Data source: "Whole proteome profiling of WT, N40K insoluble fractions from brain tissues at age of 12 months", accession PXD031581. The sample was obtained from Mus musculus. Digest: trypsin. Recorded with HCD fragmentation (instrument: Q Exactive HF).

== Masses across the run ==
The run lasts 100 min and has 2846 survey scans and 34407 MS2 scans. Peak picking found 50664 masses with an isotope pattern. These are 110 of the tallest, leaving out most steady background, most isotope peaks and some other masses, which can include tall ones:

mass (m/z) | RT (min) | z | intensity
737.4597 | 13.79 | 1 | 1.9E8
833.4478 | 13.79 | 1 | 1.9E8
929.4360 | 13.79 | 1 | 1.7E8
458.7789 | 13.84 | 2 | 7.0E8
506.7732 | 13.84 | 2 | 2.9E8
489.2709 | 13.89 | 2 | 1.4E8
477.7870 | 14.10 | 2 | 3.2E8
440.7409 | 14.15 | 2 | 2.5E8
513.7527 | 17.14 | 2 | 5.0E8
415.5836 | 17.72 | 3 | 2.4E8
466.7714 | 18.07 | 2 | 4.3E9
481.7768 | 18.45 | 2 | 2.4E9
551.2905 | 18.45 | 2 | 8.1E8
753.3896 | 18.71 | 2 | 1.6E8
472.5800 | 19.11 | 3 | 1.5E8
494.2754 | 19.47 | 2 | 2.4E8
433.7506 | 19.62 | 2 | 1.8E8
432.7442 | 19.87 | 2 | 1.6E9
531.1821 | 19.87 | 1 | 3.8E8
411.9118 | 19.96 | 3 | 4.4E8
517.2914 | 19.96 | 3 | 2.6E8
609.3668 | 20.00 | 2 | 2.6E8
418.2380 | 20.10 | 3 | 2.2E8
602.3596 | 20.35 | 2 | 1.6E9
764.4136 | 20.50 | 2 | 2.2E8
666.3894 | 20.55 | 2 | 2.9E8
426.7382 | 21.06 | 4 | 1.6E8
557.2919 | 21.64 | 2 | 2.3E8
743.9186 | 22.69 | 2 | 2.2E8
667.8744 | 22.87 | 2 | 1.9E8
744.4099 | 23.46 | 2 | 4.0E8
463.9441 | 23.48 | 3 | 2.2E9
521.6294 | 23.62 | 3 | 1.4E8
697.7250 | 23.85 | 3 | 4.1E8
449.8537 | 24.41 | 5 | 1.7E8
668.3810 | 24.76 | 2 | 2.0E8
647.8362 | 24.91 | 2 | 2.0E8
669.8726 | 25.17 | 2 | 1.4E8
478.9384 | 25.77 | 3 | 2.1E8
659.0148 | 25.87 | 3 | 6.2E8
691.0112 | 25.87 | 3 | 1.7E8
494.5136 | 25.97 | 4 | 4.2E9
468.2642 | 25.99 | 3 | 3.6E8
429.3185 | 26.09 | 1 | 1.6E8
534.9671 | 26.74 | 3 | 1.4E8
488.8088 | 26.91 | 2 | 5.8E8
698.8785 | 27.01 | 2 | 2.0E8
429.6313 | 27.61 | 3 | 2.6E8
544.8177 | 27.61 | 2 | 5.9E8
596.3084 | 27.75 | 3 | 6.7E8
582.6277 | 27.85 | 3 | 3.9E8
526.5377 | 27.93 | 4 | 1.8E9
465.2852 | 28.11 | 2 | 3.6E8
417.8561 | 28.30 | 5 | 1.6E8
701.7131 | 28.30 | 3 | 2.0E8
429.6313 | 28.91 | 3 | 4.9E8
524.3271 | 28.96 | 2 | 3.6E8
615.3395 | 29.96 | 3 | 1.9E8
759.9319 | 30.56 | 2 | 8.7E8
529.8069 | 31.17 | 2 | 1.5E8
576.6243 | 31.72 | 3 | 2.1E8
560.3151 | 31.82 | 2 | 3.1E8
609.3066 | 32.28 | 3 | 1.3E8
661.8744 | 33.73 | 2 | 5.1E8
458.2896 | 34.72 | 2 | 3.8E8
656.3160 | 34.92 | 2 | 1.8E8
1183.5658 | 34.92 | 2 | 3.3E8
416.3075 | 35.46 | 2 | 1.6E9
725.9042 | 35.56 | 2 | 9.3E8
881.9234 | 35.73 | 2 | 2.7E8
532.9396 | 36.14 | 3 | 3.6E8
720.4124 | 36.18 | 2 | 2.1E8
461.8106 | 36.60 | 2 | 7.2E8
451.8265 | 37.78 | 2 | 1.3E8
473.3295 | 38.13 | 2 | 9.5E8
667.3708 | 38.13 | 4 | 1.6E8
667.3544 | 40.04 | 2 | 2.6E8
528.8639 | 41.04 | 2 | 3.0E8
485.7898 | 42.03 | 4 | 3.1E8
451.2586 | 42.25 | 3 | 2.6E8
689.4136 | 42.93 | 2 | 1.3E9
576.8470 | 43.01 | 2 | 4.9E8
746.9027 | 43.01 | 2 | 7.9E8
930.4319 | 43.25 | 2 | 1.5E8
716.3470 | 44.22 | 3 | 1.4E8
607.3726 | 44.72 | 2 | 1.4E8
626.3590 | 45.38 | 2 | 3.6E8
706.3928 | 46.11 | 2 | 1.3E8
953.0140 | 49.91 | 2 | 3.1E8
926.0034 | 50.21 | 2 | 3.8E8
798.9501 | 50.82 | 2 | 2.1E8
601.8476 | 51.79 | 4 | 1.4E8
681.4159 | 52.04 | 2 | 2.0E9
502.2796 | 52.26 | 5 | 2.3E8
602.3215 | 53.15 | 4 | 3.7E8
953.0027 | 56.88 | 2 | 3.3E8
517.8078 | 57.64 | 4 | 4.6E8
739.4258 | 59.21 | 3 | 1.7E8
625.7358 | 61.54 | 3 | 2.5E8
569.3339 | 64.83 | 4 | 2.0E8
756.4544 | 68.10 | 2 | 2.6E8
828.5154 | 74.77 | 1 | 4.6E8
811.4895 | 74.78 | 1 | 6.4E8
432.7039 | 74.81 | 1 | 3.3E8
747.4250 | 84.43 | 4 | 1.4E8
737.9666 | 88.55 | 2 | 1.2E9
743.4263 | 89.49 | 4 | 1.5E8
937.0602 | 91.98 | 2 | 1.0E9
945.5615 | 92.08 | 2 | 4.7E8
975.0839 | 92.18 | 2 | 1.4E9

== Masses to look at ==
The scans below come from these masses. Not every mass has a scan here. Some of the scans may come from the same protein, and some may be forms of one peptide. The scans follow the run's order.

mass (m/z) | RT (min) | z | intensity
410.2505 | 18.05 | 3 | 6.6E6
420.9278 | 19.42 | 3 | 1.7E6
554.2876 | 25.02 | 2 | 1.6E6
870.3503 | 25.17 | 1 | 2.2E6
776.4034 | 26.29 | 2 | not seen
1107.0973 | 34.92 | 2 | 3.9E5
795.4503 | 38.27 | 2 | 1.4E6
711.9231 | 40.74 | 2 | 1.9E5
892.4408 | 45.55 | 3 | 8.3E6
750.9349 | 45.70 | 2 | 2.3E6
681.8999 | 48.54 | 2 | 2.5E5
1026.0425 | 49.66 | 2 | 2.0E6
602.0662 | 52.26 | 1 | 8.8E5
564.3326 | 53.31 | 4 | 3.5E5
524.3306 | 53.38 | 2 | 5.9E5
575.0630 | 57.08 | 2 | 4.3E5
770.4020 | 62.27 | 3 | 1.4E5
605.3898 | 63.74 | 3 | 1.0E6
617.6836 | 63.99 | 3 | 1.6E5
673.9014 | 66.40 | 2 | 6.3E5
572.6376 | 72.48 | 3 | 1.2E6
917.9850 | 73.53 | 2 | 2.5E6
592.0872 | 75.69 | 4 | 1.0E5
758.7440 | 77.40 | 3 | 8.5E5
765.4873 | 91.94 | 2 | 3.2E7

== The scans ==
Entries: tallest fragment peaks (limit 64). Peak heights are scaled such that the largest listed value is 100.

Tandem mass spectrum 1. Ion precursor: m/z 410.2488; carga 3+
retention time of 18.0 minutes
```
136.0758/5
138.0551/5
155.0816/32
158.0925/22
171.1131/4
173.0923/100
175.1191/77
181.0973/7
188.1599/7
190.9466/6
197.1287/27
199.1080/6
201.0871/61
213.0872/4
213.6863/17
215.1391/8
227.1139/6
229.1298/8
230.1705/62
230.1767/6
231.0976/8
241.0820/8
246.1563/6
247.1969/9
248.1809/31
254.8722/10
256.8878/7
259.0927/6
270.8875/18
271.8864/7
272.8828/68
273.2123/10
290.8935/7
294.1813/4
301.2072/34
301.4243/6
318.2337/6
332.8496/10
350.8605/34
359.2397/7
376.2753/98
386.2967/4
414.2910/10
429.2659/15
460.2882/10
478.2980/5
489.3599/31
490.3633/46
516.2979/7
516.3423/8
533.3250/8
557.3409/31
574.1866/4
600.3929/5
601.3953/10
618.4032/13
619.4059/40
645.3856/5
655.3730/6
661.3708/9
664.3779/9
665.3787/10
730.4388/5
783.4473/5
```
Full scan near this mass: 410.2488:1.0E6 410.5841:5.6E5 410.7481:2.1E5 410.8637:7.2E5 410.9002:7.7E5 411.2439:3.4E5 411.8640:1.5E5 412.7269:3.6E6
Fragment matches:
175.12 y1
230.17 tag ion
301.21 b1
557.34 y5
158.09 y1-NH3
429.27 b2
273.21 a1
460.29 y4
229.13 y2-NH3
359.24 y3
516.30 b3
246.16 y2
655.37 b4-NH3
783.45 y7-NH3
Candidate sequences:
  [+229.1629]-AQSRPTLAR | 0.99
Protein: Dapper homolog 2 (Dact2, Q7TN08)

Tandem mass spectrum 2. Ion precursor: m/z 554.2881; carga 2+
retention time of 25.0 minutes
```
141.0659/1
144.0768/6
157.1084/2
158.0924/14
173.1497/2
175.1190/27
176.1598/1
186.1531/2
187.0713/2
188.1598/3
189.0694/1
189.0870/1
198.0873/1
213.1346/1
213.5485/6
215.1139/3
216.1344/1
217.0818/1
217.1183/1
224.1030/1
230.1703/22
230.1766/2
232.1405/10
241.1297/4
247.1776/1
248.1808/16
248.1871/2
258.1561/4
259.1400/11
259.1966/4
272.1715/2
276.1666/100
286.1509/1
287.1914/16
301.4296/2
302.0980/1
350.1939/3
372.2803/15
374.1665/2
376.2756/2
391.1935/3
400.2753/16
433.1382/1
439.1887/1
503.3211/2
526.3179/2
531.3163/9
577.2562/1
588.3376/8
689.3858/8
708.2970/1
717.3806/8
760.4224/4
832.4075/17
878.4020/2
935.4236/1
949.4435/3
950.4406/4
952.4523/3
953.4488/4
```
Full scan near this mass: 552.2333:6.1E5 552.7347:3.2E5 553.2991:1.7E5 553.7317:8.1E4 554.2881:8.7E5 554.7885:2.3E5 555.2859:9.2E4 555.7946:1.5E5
Fragment matches:
276.17 y2
175.12 y1
230.17 tag ion
832.41 b6
400.28 b2
287.19 b1
372.28 a2
158.09 y1-NH3
259.14 y2-NH3
531.32 b3
588.34 b4
689.39 a5
717.38 b5
259.20 a1
258.16 y2-H2O
391.19 y3
374.17 y3-NH3
503.32 a3
187.07 int. GE
157.11 y1-H2O
189.09 int. DT-CO
577.26 y5
433.14 int. MGED
217.08 int. DT
302.10 int. GED
708.30 y6
189.07 int. MG
Candidate sequences:
  [+229.1629]-GIMGEDTR | 0.99
Protein: A-kinase anchor protein SPHKAP (Sphkap, Q6NSW3)

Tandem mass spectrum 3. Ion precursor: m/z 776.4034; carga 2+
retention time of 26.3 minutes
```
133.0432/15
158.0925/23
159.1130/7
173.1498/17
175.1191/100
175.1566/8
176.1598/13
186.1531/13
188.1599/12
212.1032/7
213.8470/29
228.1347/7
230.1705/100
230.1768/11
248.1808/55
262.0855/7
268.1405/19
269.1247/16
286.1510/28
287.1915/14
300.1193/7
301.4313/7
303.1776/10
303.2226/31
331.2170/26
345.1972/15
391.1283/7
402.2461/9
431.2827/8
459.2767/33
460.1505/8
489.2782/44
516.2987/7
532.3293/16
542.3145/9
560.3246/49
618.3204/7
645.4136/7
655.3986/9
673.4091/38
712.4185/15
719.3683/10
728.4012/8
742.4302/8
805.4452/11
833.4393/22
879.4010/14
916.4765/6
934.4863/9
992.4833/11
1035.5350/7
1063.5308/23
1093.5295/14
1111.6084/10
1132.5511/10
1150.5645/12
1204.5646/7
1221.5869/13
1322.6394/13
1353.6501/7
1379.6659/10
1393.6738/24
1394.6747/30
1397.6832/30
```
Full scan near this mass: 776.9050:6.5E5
Fragment matches:
230.17 tag ion
175.12 y1
560.32 b3
489.28 y4
673.41 b4
459.28 b2
303.22 a1
286.15 y2-NH3
331.22 b1
158.09 y1-NH3
1063.53 b7
833.44 b5
532.33 a3
133.04 imm. C(cam)
879.40 y7
1093.53 y9
1221.59 y10
1150.56 b8
805.45 a5
992.48 y8
1132.55 b8-H2O
303.18 y2
719.37 y6
402.25 y3
934.49 b6
542.31 b3-H2O
655.40 b4-H2O
431.28 a2
645.41 a4
1035.54 a7
618.32 y5
262.09 int. C[+57.0215]T
228.13 int. VQ
1204.56 y10-NH3
391.13 int. C[+57.0215]TE
916.48 b6-H2O
Candidate sequences:
  [+229.1629]-TQTLC[+57.0215]TESVQR | 0.99
Protein: A-kinase anchor protein SPHKAP (Sphkap, Q6NSW3)

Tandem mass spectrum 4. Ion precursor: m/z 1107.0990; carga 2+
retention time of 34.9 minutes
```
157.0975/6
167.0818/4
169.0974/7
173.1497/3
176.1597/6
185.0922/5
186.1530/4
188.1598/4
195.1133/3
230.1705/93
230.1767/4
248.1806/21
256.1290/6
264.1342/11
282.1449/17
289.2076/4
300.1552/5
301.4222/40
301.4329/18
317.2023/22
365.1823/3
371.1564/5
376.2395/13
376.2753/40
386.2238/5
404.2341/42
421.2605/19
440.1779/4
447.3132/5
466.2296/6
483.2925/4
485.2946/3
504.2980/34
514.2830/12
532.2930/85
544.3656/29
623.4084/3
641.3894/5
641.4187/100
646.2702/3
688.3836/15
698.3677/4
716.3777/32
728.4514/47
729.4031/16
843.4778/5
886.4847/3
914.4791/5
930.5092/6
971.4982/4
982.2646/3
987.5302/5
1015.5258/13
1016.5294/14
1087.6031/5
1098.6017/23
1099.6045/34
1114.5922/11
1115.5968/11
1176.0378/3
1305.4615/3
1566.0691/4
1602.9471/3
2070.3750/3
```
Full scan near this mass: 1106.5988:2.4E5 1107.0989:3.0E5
Fragment matches:
641.42 y4
230.17 tag ion
532.29 b3
728.45 y5
404.23 b2
376.28 y1
504.30 a3
1099.60 y9 M+1
716.38 b5
544.37 y3
1098.60 y9
317.20 b1
282.14 int. PSP
688.38 a5
1016.53 b8 M+1
376.24 a2
1015.53 b8
514.28 b3-H2O
264.13 int. PSP-H2O
1115.60 b9 M+1
1114.59 b9
169.10 int. PA
256.13 int. PAS
930.51 y7
157.10 int. PS-CO
987.53 a8
447.31 y2
185.09 int. PS
371.16 int. PASD
300.16 int. PTT
386.22 b2-H2O
914.48 b7
843.48 y6
289.21 a1
698.37 b5-H2O
167.08 int. PS-H2O
623.41 y4-H2O
886.48 a7
195.11 int. PP
Candidate sequences:
  [+229.1629]-SSQPSPTTVPASDSPPAK[+229.1629] selected as M+1 | 0.99
Protein: MAP7 domain-containing protein 1 (Map7d1, A2AJI0)

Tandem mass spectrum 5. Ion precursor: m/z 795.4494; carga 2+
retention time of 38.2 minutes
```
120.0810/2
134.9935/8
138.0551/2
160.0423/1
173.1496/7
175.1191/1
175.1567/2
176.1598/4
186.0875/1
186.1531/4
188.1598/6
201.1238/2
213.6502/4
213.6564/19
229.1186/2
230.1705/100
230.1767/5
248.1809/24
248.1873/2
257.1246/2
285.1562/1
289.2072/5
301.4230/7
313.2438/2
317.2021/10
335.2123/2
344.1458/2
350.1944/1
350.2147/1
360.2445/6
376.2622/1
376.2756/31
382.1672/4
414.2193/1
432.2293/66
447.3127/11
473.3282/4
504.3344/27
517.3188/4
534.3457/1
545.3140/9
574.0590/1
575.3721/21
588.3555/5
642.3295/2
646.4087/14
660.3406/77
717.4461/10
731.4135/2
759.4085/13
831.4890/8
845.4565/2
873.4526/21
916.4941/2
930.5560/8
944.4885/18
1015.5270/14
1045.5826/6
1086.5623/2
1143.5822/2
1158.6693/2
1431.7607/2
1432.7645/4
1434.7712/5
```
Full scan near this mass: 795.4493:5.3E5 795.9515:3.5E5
Fragment matches:
230.17 tag ion
660.34 b4
432.23 b2
376.28 y1
504.33 y3
873.45 b6
575.37 y4
944.49 b7
1015.53 b8
646.41 y5
759.41 b5
447.31 y2
717.45 y6
317.20 b1
545.31 b3
930.56 y8
831.49 y7
1045.58 y9
289.21 a1
517.32 a3
916.49 a7
642.33 b4-H2O
1143.58 b10
1086.56 b9
845.46 a6
1158.67 y10
731.41 a5
201.12 int. DI-CO
257.12 int. NAA
344.15 int. DID
229.12 int. DI
285.16 int. VNA
186.09 int. NA
414.22 b2-H2O
Candidate sequences:
  [+229.1629]-SDIDVNAAAGAK[+229.1629] | 0.99
Protein: CLIP-associating protein 2 (Clasp2, Q8BRT1)

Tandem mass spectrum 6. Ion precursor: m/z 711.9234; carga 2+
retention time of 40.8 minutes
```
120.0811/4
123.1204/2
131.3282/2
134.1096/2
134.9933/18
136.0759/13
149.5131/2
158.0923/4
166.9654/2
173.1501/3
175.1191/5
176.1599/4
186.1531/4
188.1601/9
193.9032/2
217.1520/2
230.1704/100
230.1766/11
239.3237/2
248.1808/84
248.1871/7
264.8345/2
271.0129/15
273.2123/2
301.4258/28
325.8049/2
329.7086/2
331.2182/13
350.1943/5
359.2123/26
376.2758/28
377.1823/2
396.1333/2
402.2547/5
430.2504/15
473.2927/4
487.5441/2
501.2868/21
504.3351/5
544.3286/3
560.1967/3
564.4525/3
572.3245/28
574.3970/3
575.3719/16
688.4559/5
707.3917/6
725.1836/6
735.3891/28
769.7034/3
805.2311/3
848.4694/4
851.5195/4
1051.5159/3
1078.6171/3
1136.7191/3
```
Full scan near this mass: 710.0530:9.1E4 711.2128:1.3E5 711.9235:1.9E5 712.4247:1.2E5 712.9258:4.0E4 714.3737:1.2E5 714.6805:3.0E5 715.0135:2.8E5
Fragment matches:
230.17 tag ion
376.28 y1
572.32 b4
735.39 b5
359.21 b1
501.29 b3
575.37 y3
430.25 b2
331.22 a1
136.08 imm. Y
707.39 a5
504.34 y2
402.25 a2
688.46 y4
473.29 a3
851.52 y5
848.47 b6
544.33 a4
377.18 int. AAAY
Candidate sequences:
  [+229.1629]-EAAAYIAQK[+229.1629] | 0.99
Protein: Myomesin-1 (Myom1, Q62234)

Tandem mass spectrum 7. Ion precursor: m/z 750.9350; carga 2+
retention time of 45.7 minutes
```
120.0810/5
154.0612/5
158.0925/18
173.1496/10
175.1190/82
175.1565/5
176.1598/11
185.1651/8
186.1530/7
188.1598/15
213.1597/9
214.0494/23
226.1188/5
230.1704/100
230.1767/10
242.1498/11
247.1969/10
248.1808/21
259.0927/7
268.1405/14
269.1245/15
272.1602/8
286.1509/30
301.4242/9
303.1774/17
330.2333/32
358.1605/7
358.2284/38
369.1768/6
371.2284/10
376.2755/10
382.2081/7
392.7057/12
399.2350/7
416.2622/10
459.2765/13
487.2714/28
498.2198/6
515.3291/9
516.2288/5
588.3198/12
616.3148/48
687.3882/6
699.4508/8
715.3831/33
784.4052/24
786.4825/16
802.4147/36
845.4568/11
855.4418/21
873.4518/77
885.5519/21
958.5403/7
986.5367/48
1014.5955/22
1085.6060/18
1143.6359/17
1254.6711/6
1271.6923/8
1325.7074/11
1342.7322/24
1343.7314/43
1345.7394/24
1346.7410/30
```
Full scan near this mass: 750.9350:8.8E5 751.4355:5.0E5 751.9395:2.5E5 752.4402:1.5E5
Fragment matches:
230.17 tag ion
175.12 y1
873.45 b6
986.54 b7
616.31 b3
358.23 b1
802.41 b5
715.38 b4
330.23 a1
286.15 y2-NH3
487.27 b2
784.41 b5-H2O
1014.60 y9
855.44 b6-H2O
885.55 y8
1085.61 b8
158.09 y1-NH3
1143.64 y10
303.18 y2
786.48 y7
459.28 a2
588.32 a3
845.46 a6
242.15 int. IQ
416.26 y3
371.23 int. VSAI
515.33 y4
213.16 int. IV
272.16 int. SAI
699.45 y6
185.17 int. IV-CO
259.09 int. EE
399.24 y3-NH3
358.16 int. EEV
958.54 a7
687.39 a4
Candidate sequences:
  [+229.1629]-QEEVSAIVIQR | 0.99
Protein: Sodium channel protein type 2 subunit alpha (Scn2a, B1AWN6)

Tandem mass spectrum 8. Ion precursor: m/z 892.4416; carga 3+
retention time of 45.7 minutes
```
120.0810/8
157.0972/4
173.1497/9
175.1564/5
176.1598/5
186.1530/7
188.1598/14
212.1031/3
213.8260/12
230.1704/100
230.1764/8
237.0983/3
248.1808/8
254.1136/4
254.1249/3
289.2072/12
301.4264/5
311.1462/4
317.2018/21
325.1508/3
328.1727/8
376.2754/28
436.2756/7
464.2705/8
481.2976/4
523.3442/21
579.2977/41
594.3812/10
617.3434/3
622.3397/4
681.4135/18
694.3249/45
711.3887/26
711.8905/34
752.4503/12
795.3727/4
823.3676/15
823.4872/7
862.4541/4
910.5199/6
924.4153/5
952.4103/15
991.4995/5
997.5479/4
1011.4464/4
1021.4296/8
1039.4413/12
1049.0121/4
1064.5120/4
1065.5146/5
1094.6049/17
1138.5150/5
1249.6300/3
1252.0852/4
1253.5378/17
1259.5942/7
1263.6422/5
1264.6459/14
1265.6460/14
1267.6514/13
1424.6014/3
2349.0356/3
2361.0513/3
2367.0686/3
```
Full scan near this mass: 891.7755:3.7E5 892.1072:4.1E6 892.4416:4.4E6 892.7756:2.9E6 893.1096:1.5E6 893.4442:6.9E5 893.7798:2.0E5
Fragment matches:
230.17 tag ion
694.32 b4
579.30 b3
711.89 y12++ M+1
376.28 y1
711.39 y12++
317.20 b1
523.34 y2
681.41 y4
1094.60 y9
1253.54 b9
952.41 b6
823.37 b5
1039.44 b7
289.21 a1
752.45 y5
594.38 y3
464.27 b2
120.08 imm. F
1021.43 b7-H2O
328.17 int. GNR
436.28 a2
823.49 y6
910.52 y7
1138.52 b8
924.42 a6
795.37 a5
997.55 y8
1011.45 a7
617.34 y10-NH3++
1424.60 b11
Candidate sequences:
  [+229.1629]-SFDDEESVDGNRPSSAASAFK[+229.1629] selected as M+1 | 0.85
Protein: CLIP-associating protein 2 (Clasp2, Q8BRT1)

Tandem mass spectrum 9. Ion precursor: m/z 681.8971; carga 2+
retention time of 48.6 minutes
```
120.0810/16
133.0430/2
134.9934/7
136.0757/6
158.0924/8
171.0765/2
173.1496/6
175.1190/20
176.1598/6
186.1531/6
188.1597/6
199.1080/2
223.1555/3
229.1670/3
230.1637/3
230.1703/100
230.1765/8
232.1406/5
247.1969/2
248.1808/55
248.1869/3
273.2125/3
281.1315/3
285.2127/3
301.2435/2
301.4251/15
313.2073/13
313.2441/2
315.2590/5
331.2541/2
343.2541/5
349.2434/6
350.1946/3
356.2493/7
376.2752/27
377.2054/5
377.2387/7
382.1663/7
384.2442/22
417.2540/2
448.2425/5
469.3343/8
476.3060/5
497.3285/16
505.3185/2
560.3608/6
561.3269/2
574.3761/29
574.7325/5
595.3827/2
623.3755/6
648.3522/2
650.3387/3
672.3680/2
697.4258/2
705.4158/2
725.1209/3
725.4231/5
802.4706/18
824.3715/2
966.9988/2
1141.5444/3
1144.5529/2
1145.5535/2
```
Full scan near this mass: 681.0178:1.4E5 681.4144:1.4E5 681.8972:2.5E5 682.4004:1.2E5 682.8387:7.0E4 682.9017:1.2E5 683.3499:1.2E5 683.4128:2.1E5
Fragment matches:
230.17 tag ion
574.38 y3
376.28 y1
384.24 b2-CH4SO
802.47 y5
497.33 b3-CH4SO
377.21 b1
725.42 b5-CH4SO
448.24 b2
705.42 y4
561.33 b3
Candidate sequences:
  [+229.1629]-M[+15.9949]ALPMPTK[+229.1629] | 0.99
Protein: Disco-interacting protein 2 homolog B (Dip2b, Q3UH60)

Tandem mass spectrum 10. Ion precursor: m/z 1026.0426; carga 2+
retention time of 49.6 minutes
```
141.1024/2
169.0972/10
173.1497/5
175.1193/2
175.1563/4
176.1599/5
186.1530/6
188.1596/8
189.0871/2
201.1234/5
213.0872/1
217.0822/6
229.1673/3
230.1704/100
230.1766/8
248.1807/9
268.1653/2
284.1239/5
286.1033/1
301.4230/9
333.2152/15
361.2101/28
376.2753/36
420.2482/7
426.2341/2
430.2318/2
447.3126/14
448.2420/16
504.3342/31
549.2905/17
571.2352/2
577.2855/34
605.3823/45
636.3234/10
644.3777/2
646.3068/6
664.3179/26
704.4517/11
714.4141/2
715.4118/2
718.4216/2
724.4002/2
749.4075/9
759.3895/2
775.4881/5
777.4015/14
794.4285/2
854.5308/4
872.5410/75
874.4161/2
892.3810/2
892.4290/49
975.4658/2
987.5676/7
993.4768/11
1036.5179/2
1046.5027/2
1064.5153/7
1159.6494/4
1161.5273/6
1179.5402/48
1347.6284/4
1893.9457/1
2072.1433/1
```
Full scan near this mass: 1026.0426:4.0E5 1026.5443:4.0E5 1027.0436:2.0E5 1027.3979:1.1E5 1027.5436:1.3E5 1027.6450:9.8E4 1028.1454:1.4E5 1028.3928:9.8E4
Fragment matches:
230.17 tag ion
872.54 y7
892.43 b6
1179.54 b9
605.38 y4
376.28 y1
577.29 b3
504.33 y3
361.21 b1
664.32 b4
549.29 a3
448.24 b2
333.22 a1
447.31 y2
777.40 b5
993.48 b7
704.45 y5
169.10 int. PA
636.32 a4
749.41 a5
1064.52 b8
420.25 a2
987.57 y8
1161.53 b9-H2O
646.31 b4-H2O
217.08 int. SE
775.49 y6
201.12 int. SL
284.12 int. ADP
1159.65 y10
1347.63 b11
854.53 y7-H2O
268.17 int. PAV
874.42 b6-H2O
1036.52 a8
141.10 int. PA-CO
1046.50 b8-H2O
189.09 int. SE-CO
975.47 b7-H2O
430.23 b2-H2O
426.23 int. PAVTG
759.39 b5-H2O
213.09 int. DP
Candidate sequences:
  [+229.1629]-MSESLDTADPAVTGAK[+229.1629] | 0.99
Protein: Ras-related protein Rab-3A (Rab3a, P63011)

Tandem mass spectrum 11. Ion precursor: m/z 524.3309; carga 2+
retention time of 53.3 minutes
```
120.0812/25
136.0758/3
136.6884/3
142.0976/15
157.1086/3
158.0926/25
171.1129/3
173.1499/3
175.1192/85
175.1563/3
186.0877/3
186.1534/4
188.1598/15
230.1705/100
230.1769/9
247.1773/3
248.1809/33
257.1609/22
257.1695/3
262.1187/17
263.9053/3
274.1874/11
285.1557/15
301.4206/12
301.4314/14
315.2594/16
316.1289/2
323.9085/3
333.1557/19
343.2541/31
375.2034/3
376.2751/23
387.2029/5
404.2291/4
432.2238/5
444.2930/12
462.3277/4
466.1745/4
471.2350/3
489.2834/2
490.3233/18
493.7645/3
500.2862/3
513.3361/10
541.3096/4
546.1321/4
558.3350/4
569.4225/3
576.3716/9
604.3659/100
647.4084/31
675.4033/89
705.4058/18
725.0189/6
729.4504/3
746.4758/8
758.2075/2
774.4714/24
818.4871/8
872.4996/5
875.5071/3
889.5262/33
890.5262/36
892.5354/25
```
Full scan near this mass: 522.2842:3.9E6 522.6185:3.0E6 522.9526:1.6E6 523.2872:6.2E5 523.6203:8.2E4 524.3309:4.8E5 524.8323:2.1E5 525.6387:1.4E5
Fragment matches:
230.17 tag ion
604.37 b3
675.40 b4
175.12 y1
343.25 b1
647.41 a4
158.09 y1-NH3
120.08 imm. F
774.47 b5
257.16 y2-NH3
333.16 int. FNA
705.41 y6
490.32 b2
262.12 int. FN
315.26 a1
285.16 int. NAV
444.29 y4
274.19 y2
576.37 a3
746.48 a5
432.22 int. FNAV
541.31 y5-NH3
558.34 y5
462.33 a2
171.11 int. AV
186.09 int. NA
157.11 y1-H2O
Candidate sequences:
  [+229.1629]-LFNAVVR | 0.99
Protein: BTB domain containing 2 (Btbd2, E9PY28)

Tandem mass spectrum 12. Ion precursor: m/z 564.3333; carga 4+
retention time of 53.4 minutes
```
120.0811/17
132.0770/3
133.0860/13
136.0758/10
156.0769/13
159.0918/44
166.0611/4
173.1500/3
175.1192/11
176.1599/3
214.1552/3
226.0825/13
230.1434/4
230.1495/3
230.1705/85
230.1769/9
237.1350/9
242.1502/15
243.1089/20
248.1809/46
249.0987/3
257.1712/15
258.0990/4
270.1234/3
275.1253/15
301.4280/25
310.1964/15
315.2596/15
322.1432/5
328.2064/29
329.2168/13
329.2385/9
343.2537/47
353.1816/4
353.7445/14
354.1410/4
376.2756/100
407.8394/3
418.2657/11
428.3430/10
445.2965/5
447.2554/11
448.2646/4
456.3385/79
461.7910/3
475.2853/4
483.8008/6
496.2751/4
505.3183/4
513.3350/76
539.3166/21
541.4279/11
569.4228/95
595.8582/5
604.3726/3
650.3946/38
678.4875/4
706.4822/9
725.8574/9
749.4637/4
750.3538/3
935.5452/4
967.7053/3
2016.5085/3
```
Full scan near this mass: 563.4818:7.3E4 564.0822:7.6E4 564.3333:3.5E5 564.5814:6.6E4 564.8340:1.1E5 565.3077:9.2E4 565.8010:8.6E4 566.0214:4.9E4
Fragment matches:
376.28 y1
569.42 b3
230.17 tag ion
456.34 b2
513.34 y2
343.25 b1
159.09 imm. W
650.39 y3
539.32 b7++
243.11 int. NQ
242.15 int. QL
275.13 int. HH
257.17 y2++
315.26 a1
353.74 b4++
541.43 a3
418.27 b5++
428.34 a2
237.14 int. VH
706.48 b4
595.86 b8++
475.29 b6++
678.49 a4
935.55 y5
749.46 y4
214.16 int. QL-CO
Candidate sequences:
  [+229.1629]-LLLHENQLQWVHHK[+229.1629] selected as M+1 | 0.99
Protein: Reticulon-4 receptor-like 1 (Rtn4rl1, Q8K0S5)

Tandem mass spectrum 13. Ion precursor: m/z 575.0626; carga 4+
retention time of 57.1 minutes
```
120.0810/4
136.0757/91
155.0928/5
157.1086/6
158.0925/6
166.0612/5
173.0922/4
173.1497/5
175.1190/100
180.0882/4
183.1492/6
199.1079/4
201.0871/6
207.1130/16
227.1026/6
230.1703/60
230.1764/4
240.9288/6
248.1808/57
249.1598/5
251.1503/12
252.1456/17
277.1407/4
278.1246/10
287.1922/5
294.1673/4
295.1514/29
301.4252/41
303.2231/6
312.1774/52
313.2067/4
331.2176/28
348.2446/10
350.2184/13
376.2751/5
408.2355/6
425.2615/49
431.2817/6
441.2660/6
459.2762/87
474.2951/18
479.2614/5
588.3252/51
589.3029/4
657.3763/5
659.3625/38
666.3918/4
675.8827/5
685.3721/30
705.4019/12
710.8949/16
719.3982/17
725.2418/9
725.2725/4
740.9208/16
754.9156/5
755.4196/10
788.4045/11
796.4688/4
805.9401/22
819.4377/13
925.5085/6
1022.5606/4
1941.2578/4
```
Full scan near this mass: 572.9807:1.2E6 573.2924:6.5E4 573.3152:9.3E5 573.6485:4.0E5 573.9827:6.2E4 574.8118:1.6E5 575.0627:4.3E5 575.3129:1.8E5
Fragment matches:
175.12 y1
136.08 imm. Y
459.28 b2
230.17 tag ion
312.18 y2
588.33 y4
425.26 y3
659.36 y5
685.37 b4
295.15 y2-NH3
331.22 b1
719.40 b11++
819.44 b13++
251.15 int. IH
788.40 y6
755.42 b12++ M+1
201.09 int. AE
303.22 a1
408.24 y3-NH3
441.27 b2-H2O
227.10 int. PE
157.11 y1-H2O
158.09 y1-NH3
431.28 a2
754.92 b12++
675.88 b10++
657.38 a4
199.11 int. PE-CO
173.09 int. AE-CO
666.39 int. PIRELG
294.17 y2-H2O
Candidate sequences:
  [+229.1629]-TQPEPIRELGSAEAYIHR selected as M+1 | 0.99
Protein: Dapper homolog 2 (Dact2, Q7TN08)

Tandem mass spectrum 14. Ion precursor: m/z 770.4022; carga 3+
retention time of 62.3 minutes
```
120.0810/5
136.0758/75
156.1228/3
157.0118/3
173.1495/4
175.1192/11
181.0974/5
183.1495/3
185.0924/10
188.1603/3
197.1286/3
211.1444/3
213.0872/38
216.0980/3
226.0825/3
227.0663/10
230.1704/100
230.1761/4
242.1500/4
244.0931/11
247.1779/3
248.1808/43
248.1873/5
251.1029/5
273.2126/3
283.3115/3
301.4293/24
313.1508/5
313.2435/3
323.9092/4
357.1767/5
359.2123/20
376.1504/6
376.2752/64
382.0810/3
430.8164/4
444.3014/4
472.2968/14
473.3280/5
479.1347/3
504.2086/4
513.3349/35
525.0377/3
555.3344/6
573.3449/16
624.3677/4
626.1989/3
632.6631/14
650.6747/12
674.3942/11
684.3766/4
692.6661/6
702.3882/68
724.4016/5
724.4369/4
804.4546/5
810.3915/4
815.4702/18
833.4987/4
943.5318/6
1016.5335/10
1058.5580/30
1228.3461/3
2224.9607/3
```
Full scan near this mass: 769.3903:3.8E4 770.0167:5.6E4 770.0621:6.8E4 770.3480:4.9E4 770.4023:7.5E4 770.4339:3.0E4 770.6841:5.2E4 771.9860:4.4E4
Fragment matches:
230.17 tag ion
136.08 imm. Y
702.39 b4
376.28 y1
213.09 int. PD
513.33 y2
1058.56 b7
359.21 b1
815.47 b5
573.34 b3
472.30 b2
244.09 int. QD
674.39 a4
1016.53 y6
185.09 int. PD-CO
376.15 int. PDY
555.33 b3-H2O
943.53 b6
357.18 int. LQD
804.45 y4
624.37 y3-NH3
684.38 b4-H2O
444.30 a2
242.15 int. LQ
504.21 int. PDYQ
216.10 int. QD-CO
Candidate sequences:
  [+229.1629]-ELTELQDYAPDYQHK[+229.1629] selected as M+1 | 0.99
Protein: Reticulon-4 receptor-like 1 (Rtn4rl1, Q8K0S5)

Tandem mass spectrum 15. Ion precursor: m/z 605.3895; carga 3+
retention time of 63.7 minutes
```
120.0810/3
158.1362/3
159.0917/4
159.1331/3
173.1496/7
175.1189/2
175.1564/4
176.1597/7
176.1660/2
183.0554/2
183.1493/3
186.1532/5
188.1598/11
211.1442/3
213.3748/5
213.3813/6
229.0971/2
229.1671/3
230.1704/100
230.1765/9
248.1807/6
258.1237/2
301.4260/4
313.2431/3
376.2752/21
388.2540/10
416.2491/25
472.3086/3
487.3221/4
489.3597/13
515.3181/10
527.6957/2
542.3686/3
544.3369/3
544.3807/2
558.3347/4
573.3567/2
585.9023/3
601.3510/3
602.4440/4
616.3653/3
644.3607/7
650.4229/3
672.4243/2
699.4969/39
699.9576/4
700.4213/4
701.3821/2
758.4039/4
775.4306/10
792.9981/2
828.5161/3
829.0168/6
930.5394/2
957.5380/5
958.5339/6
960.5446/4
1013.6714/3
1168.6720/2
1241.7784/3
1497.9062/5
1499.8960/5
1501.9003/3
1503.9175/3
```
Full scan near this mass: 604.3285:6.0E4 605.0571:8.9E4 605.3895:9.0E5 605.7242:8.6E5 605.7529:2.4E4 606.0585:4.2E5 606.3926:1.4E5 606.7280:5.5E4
Fragment matches:
230.17 tag ion
699.50 y4
416.25 b1
376.28 y1
489.36 y2
388.25 a1
515.32 b2
644.36 b3
487.32 a2
558.33 b6++
159.09 imm. W
602.44 y3
699.96 y9++
758.40 b5
472.31 int. GGK[+229.1629]
616.37 a3
601.35 int. EGGK[+229.1629]
585.90 y7++
650.42 y8++
701.38 b4
Candidate sequences:
  [+229.1629]-WVEGGK[+229.1629]PLLK[+229.1629] | 0.99
Protein: Dedicator of cytokinesis protein 9 (Dock9, Q8BIK4)

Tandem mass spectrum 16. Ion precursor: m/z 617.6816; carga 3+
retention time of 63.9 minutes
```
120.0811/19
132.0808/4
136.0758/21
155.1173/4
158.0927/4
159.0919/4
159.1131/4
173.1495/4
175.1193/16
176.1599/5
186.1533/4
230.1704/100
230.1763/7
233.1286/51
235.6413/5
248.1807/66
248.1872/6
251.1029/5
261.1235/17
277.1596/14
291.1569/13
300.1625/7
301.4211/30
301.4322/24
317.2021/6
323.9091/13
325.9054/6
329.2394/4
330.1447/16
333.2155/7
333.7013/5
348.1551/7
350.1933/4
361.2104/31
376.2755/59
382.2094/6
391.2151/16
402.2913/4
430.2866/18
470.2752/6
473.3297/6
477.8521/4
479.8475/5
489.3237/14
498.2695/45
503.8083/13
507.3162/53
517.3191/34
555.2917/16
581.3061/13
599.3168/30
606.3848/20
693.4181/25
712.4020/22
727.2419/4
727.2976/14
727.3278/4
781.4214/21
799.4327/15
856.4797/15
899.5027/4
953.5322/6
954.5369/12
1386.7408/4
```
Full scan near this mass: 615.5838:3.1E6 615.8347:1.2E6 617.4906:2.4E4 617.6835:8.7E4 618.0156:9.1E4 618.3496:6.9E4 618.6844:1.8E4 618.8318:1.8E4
Fragment matches:
230.17 tag ion
376.28 y1
507.32 y2
233.13 int. PY-CO
498.27 b2
361.21 b1
599.32 b3
693.42 y4
712.40 b4
136.08 imm. Y
781.42 b5-H2O
606.38 y3
261.12 int. PY
391.22 b5-H2O++
330.14 int. PYS-H2O
856.48 y5
799.43 b5
581.31 b3-H2O
291.16 b3-H2O++
300.16 b3++
348.16 int. PYS
333.22 a1
953.53 y6
470.28 a2
251.10 int. YS
Candidate sequences:
  [+229.1629]-MHTISVPYSVMK[+229.1629] | 0.99
Protein: Disco-interacting protein 2 homolog B (Dip2b, Q3UH60)

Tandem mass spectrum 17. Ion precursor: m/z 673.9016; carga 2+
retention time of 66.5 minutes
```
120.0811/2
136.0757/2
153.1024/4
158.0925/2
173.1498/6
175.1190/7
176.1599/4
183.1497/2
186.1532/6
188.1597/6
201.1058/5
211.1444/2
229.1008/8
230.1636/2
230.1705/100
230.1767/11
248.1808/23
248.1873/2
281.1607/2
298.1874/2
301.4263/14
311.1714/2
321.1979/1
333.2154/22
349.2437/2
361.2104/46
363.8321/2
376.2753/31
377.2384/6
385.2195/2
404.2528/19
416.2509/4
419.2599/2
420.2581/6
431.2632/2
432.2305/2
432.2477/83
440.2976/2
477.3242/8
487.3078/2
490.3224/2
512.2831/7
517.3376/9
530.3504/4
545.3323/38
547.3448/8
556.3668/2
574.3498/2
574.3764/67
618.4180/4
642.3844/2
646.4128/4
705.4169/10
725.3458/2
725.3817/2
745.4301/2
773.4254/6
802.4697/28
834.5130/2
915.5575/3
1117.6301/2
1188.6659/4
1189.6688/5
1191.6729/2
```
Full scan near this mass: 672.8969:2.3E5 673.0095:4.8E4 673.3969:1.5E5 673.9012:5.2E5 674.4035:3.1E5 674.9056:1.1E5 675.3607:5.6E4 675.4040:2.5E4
Against scan 9, this peptide measures about 15.99 Da lighter. The peaks in common include that scan's y1, y3, y4 and y5. Moved by the same mass: scan 9's b1 to 361.21, b2 to 432.25, b3 to 545.33.
Fragment matches:
230.17 tag ion
432.25 b2
574.38 y3
361.21 b1
545.33 b3
376.28 y1
802.47 y5
333.22 a1
404.25 a2
705.42 y4
517.34 a3
229.10 int. PM
477.32 y2
773.43 b5
201.11 int. PM-CO
915.56 y6
642.38 b4
745.43 a5
211.14 int. LP
183.15 int. LP-CO
556.37 y3-H2O
Candidate sequences:
  [+229.1629]-MALPMPTK[+229.1629] | 0.99
Protein: Disco-interacting protein 2 homolog B (Dip2b, Q3UH60)

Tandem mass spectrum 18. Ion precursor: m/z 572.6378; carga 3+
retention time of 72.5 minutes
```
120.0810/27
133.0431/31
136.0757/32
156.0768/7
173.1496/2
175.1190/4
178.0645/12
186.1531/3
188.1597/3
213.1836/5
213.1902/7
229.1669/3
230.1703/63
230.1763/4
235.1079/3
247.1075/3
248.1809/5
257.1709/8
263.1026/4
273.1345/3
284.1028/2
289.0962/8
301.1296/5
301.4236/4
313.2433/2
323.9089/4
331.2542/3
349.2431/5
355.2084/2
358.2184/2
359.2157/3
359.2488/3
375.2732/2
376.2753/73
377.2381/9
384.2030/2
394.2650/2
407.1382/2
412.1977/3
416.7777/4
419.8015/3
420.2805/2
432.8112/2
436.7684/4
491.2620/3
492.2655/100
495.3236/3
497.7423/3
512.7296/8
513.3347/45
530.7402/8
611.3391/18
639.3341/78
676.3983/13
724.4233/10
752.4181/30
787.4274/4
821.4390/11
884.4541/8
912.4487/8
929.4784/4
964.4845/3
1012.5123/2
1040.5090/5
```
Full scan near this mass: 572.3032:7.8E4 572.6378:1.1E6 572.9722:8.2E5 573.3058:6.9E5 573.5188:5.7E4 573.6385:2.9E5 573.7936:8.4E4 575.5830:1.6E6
Fragment matches:
492.27 b2
639.33 b3
376.28 y1
230.17 tag ion
513.33 y2
136.08 imm. Y
133.04 imm. C(cam)
752.42 b4
120.08 imm. F
611.34 a3
676.40 y3
724.42 a4
377.24 b1
884.45 a5
289.10 int. C[+57.0215]Q
912.45 b5
257.17 y2++
349.24 a1
1040.51 b6
301.13 int. YH
787.43 y4-NH3
263.10 int. DF
964.48 y5
273.13 int. YH-CO
235.11 int. DF-CO
495.32 y2-H2O
359.25 y1-NH3
1012.51 a6
Candidate sequences:
  [+229.1629]-FDFLC[+57.0215]QYHK[+229.1629] | 0.99
Protein: Obg-like ATPase 1 (Ola1, Q9CZ30)

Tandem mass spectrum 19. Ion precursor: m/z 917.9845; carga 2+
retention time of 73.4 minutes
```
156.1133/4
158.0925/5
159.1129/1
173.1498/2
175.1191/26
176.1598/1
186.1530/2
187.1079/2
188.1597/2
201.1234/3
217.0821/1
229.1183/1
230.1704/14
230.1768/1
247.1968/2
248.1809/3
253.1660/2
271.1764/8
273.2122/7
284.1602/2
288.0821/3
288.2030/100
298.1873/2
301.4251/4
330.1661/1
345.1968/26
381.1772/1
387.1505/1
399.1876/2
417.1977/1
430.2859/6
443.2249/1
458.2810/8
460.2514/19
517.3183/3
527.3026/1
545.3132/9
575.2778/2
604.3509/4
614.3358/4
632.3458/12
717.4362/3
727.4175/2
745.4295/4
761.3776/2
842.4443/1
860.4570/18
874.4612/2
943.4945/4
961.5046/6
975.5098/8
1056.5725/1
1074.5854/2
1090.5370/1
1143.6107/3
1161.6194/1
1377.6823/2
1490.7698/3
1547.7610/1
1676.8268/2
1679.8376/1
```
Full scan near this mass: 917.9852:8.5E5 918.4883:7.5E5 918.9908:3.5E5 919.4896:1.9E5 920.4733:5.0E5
Fragment matches:
288.20 y2
345.20 b1
175.12 y1
460.25 y4
860.46 b6
230.17 tag ion
632.35 b4
545.31 b3
458.28 b2
975.51 y9
271.18 y2-NH3
430.29 a2
961.50 b7
158.09 y1-NH3
614.34 b4-H2O
943.49 b7-H2O
745.43 b5
604.35 a4
201.12 int. LS
717.44 a5
1490.77 y14
1143.61 b9-H2O
288.08 int. DGD
517.32 a3
1377.68 y13
874.46 y8
575.28 y5
727.42 b5-H2O
1074.59 b8
761.38 y7
187.11 int. SV
159.11 int. SV-CO
1547.76 b13
217.08 int. DT
527.30 b3-H2O
1090.54 y10
229.12 int. ID
443.22 y4-NH3
330.17 int. IDT
387.15 int. VDGD
842.44 b6-H2O
1161.62 b9
1056.57 b8-H2O
417.20 int. SIDT
Candidate sequences:
  [+229.1629]-DLSSIDTLSVDGDIR | 0.99
Protein: Galectin-8 (Lgals8, Q9JL15)

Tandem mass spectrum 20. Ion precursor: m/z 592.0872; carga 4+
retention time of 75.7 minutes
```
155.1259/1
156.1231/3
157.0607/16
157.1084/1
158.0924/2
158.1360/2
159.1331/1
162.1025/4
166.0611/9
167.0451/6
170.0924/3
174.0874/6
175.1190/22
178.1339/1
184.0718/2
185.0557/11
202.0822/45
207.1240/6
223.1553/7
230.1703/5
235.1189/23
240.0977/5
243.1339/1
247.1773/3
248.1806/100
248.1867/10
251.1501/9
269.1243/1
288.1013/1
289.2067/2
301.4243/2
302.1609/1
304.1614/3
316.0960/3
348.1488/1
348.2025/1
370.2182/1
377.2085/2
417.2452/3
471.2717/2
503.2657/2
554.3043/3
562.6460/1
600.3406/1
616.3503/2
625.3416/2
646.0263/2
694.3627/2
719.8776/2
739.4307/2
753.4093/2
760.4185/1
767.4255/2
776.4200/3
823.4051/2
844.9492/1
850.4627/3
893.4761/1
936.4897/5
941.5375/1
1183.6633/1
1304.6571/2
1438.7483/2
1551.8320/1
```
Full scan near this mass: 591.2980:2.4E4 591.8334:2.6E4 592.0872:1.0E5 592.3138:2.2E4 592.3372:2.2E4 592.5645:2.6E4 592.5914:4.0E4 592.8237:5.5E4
Fragment matches:
175.12 y1
230.17 tag ion
158.09 y1-NH3
471.27 y8++
1183.66 y10
941.54 y8
157.11 y1-H2O
Candidate sequences:
  [+229.1629]-GLRYHPIDIETSVSRVHR selected as M+1 | 0.50
Protein: Disco-interacting protein 2 homolog B (Dip2b, Q3UH60), if the peptide is right

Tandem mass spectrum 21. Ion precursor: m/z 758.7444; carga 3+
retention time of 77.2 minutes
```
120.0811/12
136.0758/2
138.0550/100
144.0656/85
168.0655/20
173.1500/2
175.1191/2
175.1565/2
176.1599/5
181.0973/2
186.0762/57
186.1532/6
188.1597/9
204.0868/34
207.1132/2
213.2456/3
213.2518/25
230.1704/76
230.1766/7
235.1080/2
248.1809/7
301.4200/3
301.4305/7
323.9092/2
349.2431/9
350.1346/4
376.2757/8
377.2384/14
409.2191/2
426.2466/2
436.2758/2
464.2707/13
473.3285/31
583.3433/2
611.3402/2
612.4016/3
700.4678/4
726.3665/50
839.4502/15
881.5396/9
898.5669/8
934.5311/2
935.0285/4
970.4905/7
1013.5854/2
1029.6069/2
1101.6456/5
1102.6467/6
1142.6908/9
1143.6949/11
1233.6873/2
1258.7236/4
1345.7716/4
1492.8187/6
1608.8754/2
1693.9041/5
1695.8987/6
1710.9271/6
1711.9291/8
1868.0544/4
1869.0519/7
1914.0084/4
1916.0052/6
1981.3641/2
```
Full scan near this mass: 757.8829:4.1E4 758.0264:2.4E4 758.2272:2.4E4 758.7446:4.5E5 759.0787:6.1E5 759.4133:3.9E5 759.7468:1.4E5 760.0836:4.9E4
Fragment matches:
138.06 HexNAc fragment
144.07 HexNAc fragment
230.17 tag ion
186.08 HexNAc-H2O
726.37 b4
204.09 HexNAc
473.33 y2
168.07 HexNAc-2H2O
839.45 b5
377.24 b1
464.27 b2
120.08 imm. F
1143.69 y8 M+1
349.24 a1
881.54 y6-NH3
1142.69 y8
898.57 y6
376.28 y1
970.49 b6
1869.05 Y0 M+1
350.13 int. SFD
1868.05 Y0
700.47 y4
612.40 y3-NH3
426.25 int. PTAR
1029.61 y7
235.11 int. SF
611.34 b3
436.28 a2
583.34 a3
934.53 Y0++
207.11 int. SF-CO
Candidate sequences:
  [+229.1629]-FSFDIMPTARPK[+229.1629] with O-linked sugar of composition HexNAc2 (+406.159 Da); the site is not settled | 0.90
Protein: Reticulon-4 receptor-like 1 (Rtn4rl1, Q8K0S5)

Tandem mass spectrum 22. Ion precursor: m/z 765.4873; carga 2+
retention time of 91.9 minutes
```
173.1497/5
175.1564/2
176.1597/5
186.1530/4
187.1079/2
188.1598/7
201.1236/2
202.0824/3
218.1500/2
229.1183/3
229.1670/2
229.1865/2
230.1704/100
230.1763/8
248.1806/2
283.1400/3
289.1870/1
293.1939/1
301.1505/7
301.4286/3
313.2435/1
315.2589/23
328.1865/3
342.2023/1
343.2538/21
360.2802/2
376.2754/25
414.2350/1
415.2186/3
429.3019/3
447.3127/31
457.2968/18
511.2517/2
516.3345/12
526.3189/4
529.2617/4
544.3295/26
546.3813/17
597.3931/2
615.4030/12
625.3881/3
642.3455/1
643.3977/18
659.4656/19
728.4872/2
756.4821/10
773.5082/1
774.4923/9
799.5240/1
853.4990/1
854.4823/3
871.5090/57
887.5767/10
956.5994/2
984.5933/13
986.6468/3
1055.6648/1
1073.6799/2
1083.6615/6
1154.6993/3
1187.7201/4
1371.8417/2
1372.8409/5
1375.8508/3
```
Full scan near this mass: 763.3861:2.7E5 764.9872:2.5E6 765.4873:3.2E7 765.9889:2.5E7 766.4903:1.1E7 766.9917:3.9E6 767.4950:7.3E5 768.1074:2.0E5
Fragment matches:
230.17 tag ion
871.51 b6
447.31 y2
544.33 b3
376.28 y1
315.26 a1
343.25 b1
659.47 y4
457.30 b2
643.40 b4
546.38 y3
984.59 b7
615.40 a4
516.33 a3
887.58 y6
756.48 b5
774.49 y5
301.15 int. NSV
1083.66 b8
1187.72 y9
526.32 b3-H2O
202.08 int. NS
854.48 b6-NH3
283.14 int. NSV-H2O
986.65 y7
328.19 int. VLD
625.39 b4-H2O
429.30 a2
415.22 int. SVLD
229.12 int. LD
1154.70 b9
956.60 a7
1073.68 y8
201.12 int. LD-CO
728.49 a5
187.11 int. SV
853.50 b6-H2O
342.20 int. LDI
414.24 int. NSVL
1055.66 y8-H2O
Candidate sequences:
  [+229.1629]-INSVLDIVAK[+229.1629] | 0.99
Protein: Raftlin-2 (Rftn2, Q8CHX7)

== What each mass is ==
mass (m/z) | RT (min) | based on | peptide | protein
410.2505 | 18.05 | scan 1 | [+229.1629]-AQSRPTLAR | Dact2
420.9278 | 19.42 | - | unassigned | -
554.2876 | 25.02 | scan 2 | [+229.1629]-GIMGEDTR | Sphkap
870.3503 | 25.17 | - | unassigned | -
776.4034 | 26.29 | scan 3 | [+229.1629]-TQTLC[+57.0215]TESVQR | Sphkap
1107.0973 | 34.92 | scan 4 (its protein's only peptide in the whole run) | [+229.1629]-SSQPSPTTVPASDSPPAK[+229.1629] selected as M+1 | Map7d1 (rests on one peptide)
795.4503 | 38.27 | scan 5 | [+229.1629]-SDIDVNAAAGAK[+229.1629] | Clasp2
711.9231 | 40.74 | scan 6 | [+229.1629]-EAAAYIAQK[+229.1629] | Myom1
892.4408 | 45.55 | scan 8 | [+229.1629]-SFDDEESVDGNRPSSAASAFK[+229.1629] selected as M+1 | Clasp2
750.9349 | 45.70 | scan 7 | [+229.1629]-QEEVSAIVIQR | Scn2a
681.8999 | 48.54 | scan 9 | [+229.1629]-M[+15.9949]ALPMPTK[+229.1629] | Dip2b
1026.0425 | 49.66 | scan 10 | [+229.1629]-MSESLDTADPAVTGAK[+229.1629] | Rab3a
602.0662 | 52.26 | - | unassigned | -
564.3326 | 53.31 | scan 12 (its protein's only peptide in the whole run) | [+229.1629]-LLLHENQLQWVHHK[+229.1629] selected as M+1 | Rtn4rl1 (rests on one peptide)
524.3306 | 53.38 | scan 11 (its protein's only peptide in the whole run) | [+229.1629]-LFNAVVR | Btbd2 (rests on one peptide)
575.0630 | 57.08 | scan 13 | [+229.1629]-TQPEPIRELGSAEAYIHR selected as M+1 | Dact2
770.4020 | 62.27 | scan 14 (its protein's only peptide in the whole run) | [+229.1629]-ELTELQDYAPDYQHK[+229.1629] selected as M+1 | Rtn4rl1 (rests on one peptide)
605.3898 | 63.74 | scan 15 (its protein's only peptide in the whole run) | [+229.1629]-WVEGGK[+229.1629]PLLK[+229.1629] | Dock9 (rests on one peptide)
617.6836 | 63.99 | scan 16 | [+229.1629]-MHTISVPYSVMK[+229.1629] | Dip2b
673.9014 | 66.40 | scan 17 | [+229.1629]-MALPMPTK[+229.1629] | Dip2b
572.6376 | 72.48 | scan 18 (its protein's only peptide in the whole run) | [+229.1629]-FDFLC[+57.0215]QYHK[+229.1629] | Ola1 (rests on one peptide)
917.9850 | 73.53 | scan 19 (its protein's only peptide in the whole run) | [+229.1629]-DLSSIDTLSVDGDIR | Lgals8 (rests on one peptide)
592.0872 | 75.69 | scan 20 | [+229.1629]-GLRYHPIDIETSVSRVHR selected as M+1 (uncertain) | Dip2b, if the peptide is right
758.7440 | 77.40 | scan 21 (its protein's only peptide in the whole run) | [+229.1629]-FSFDIMPTARPK[+229.1629] and O-linked sugar of composition HexNAc2 (+406.159 Da), position not fixed by the fragments | Rtn4rl1 (rests on one peptide)
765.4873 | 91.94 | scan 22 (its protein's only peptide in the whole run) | [+229.1629]-INSVLDIVAK[+229.1629] | Rftn2 (rests on one peptide)

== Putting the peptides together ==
- Scans 1 and 13: 2 peptides of Dapper homolog 2 (Dact2, Q7TN08). These scans cover residues 304-321 and 620-628 of its 757 residues.
- Scans 2 and 3: 2 peptides of A-kinase anchor protein SPHKAP (Sphkap, Q6NSW3). These scans cover residues 654-664 and 818-825 of its 1687 residues.
- Scans 5 and 8: 2 peptides of CLIP-associating protein 2 (Clasp2, Q8BRT1). These scans cover residues 14-34 and 376-387 of its 1286 residues.
- Scans 9, 16 and 17: 2 peptides of Disco-interacting protein 2 homolog B (Dip2b, Q3UH60). These scans cover residues 118-125 and 577-588 of its 1574 residues. Scan 20 may belong here too.
- Scans 12, 14 and 21: 3 peptides of Reticulon-4 receptor-like 1 (Rtn4rl1, Q8K0S5). These scans cover residues 202-215 and 377-403 of its 445 residues.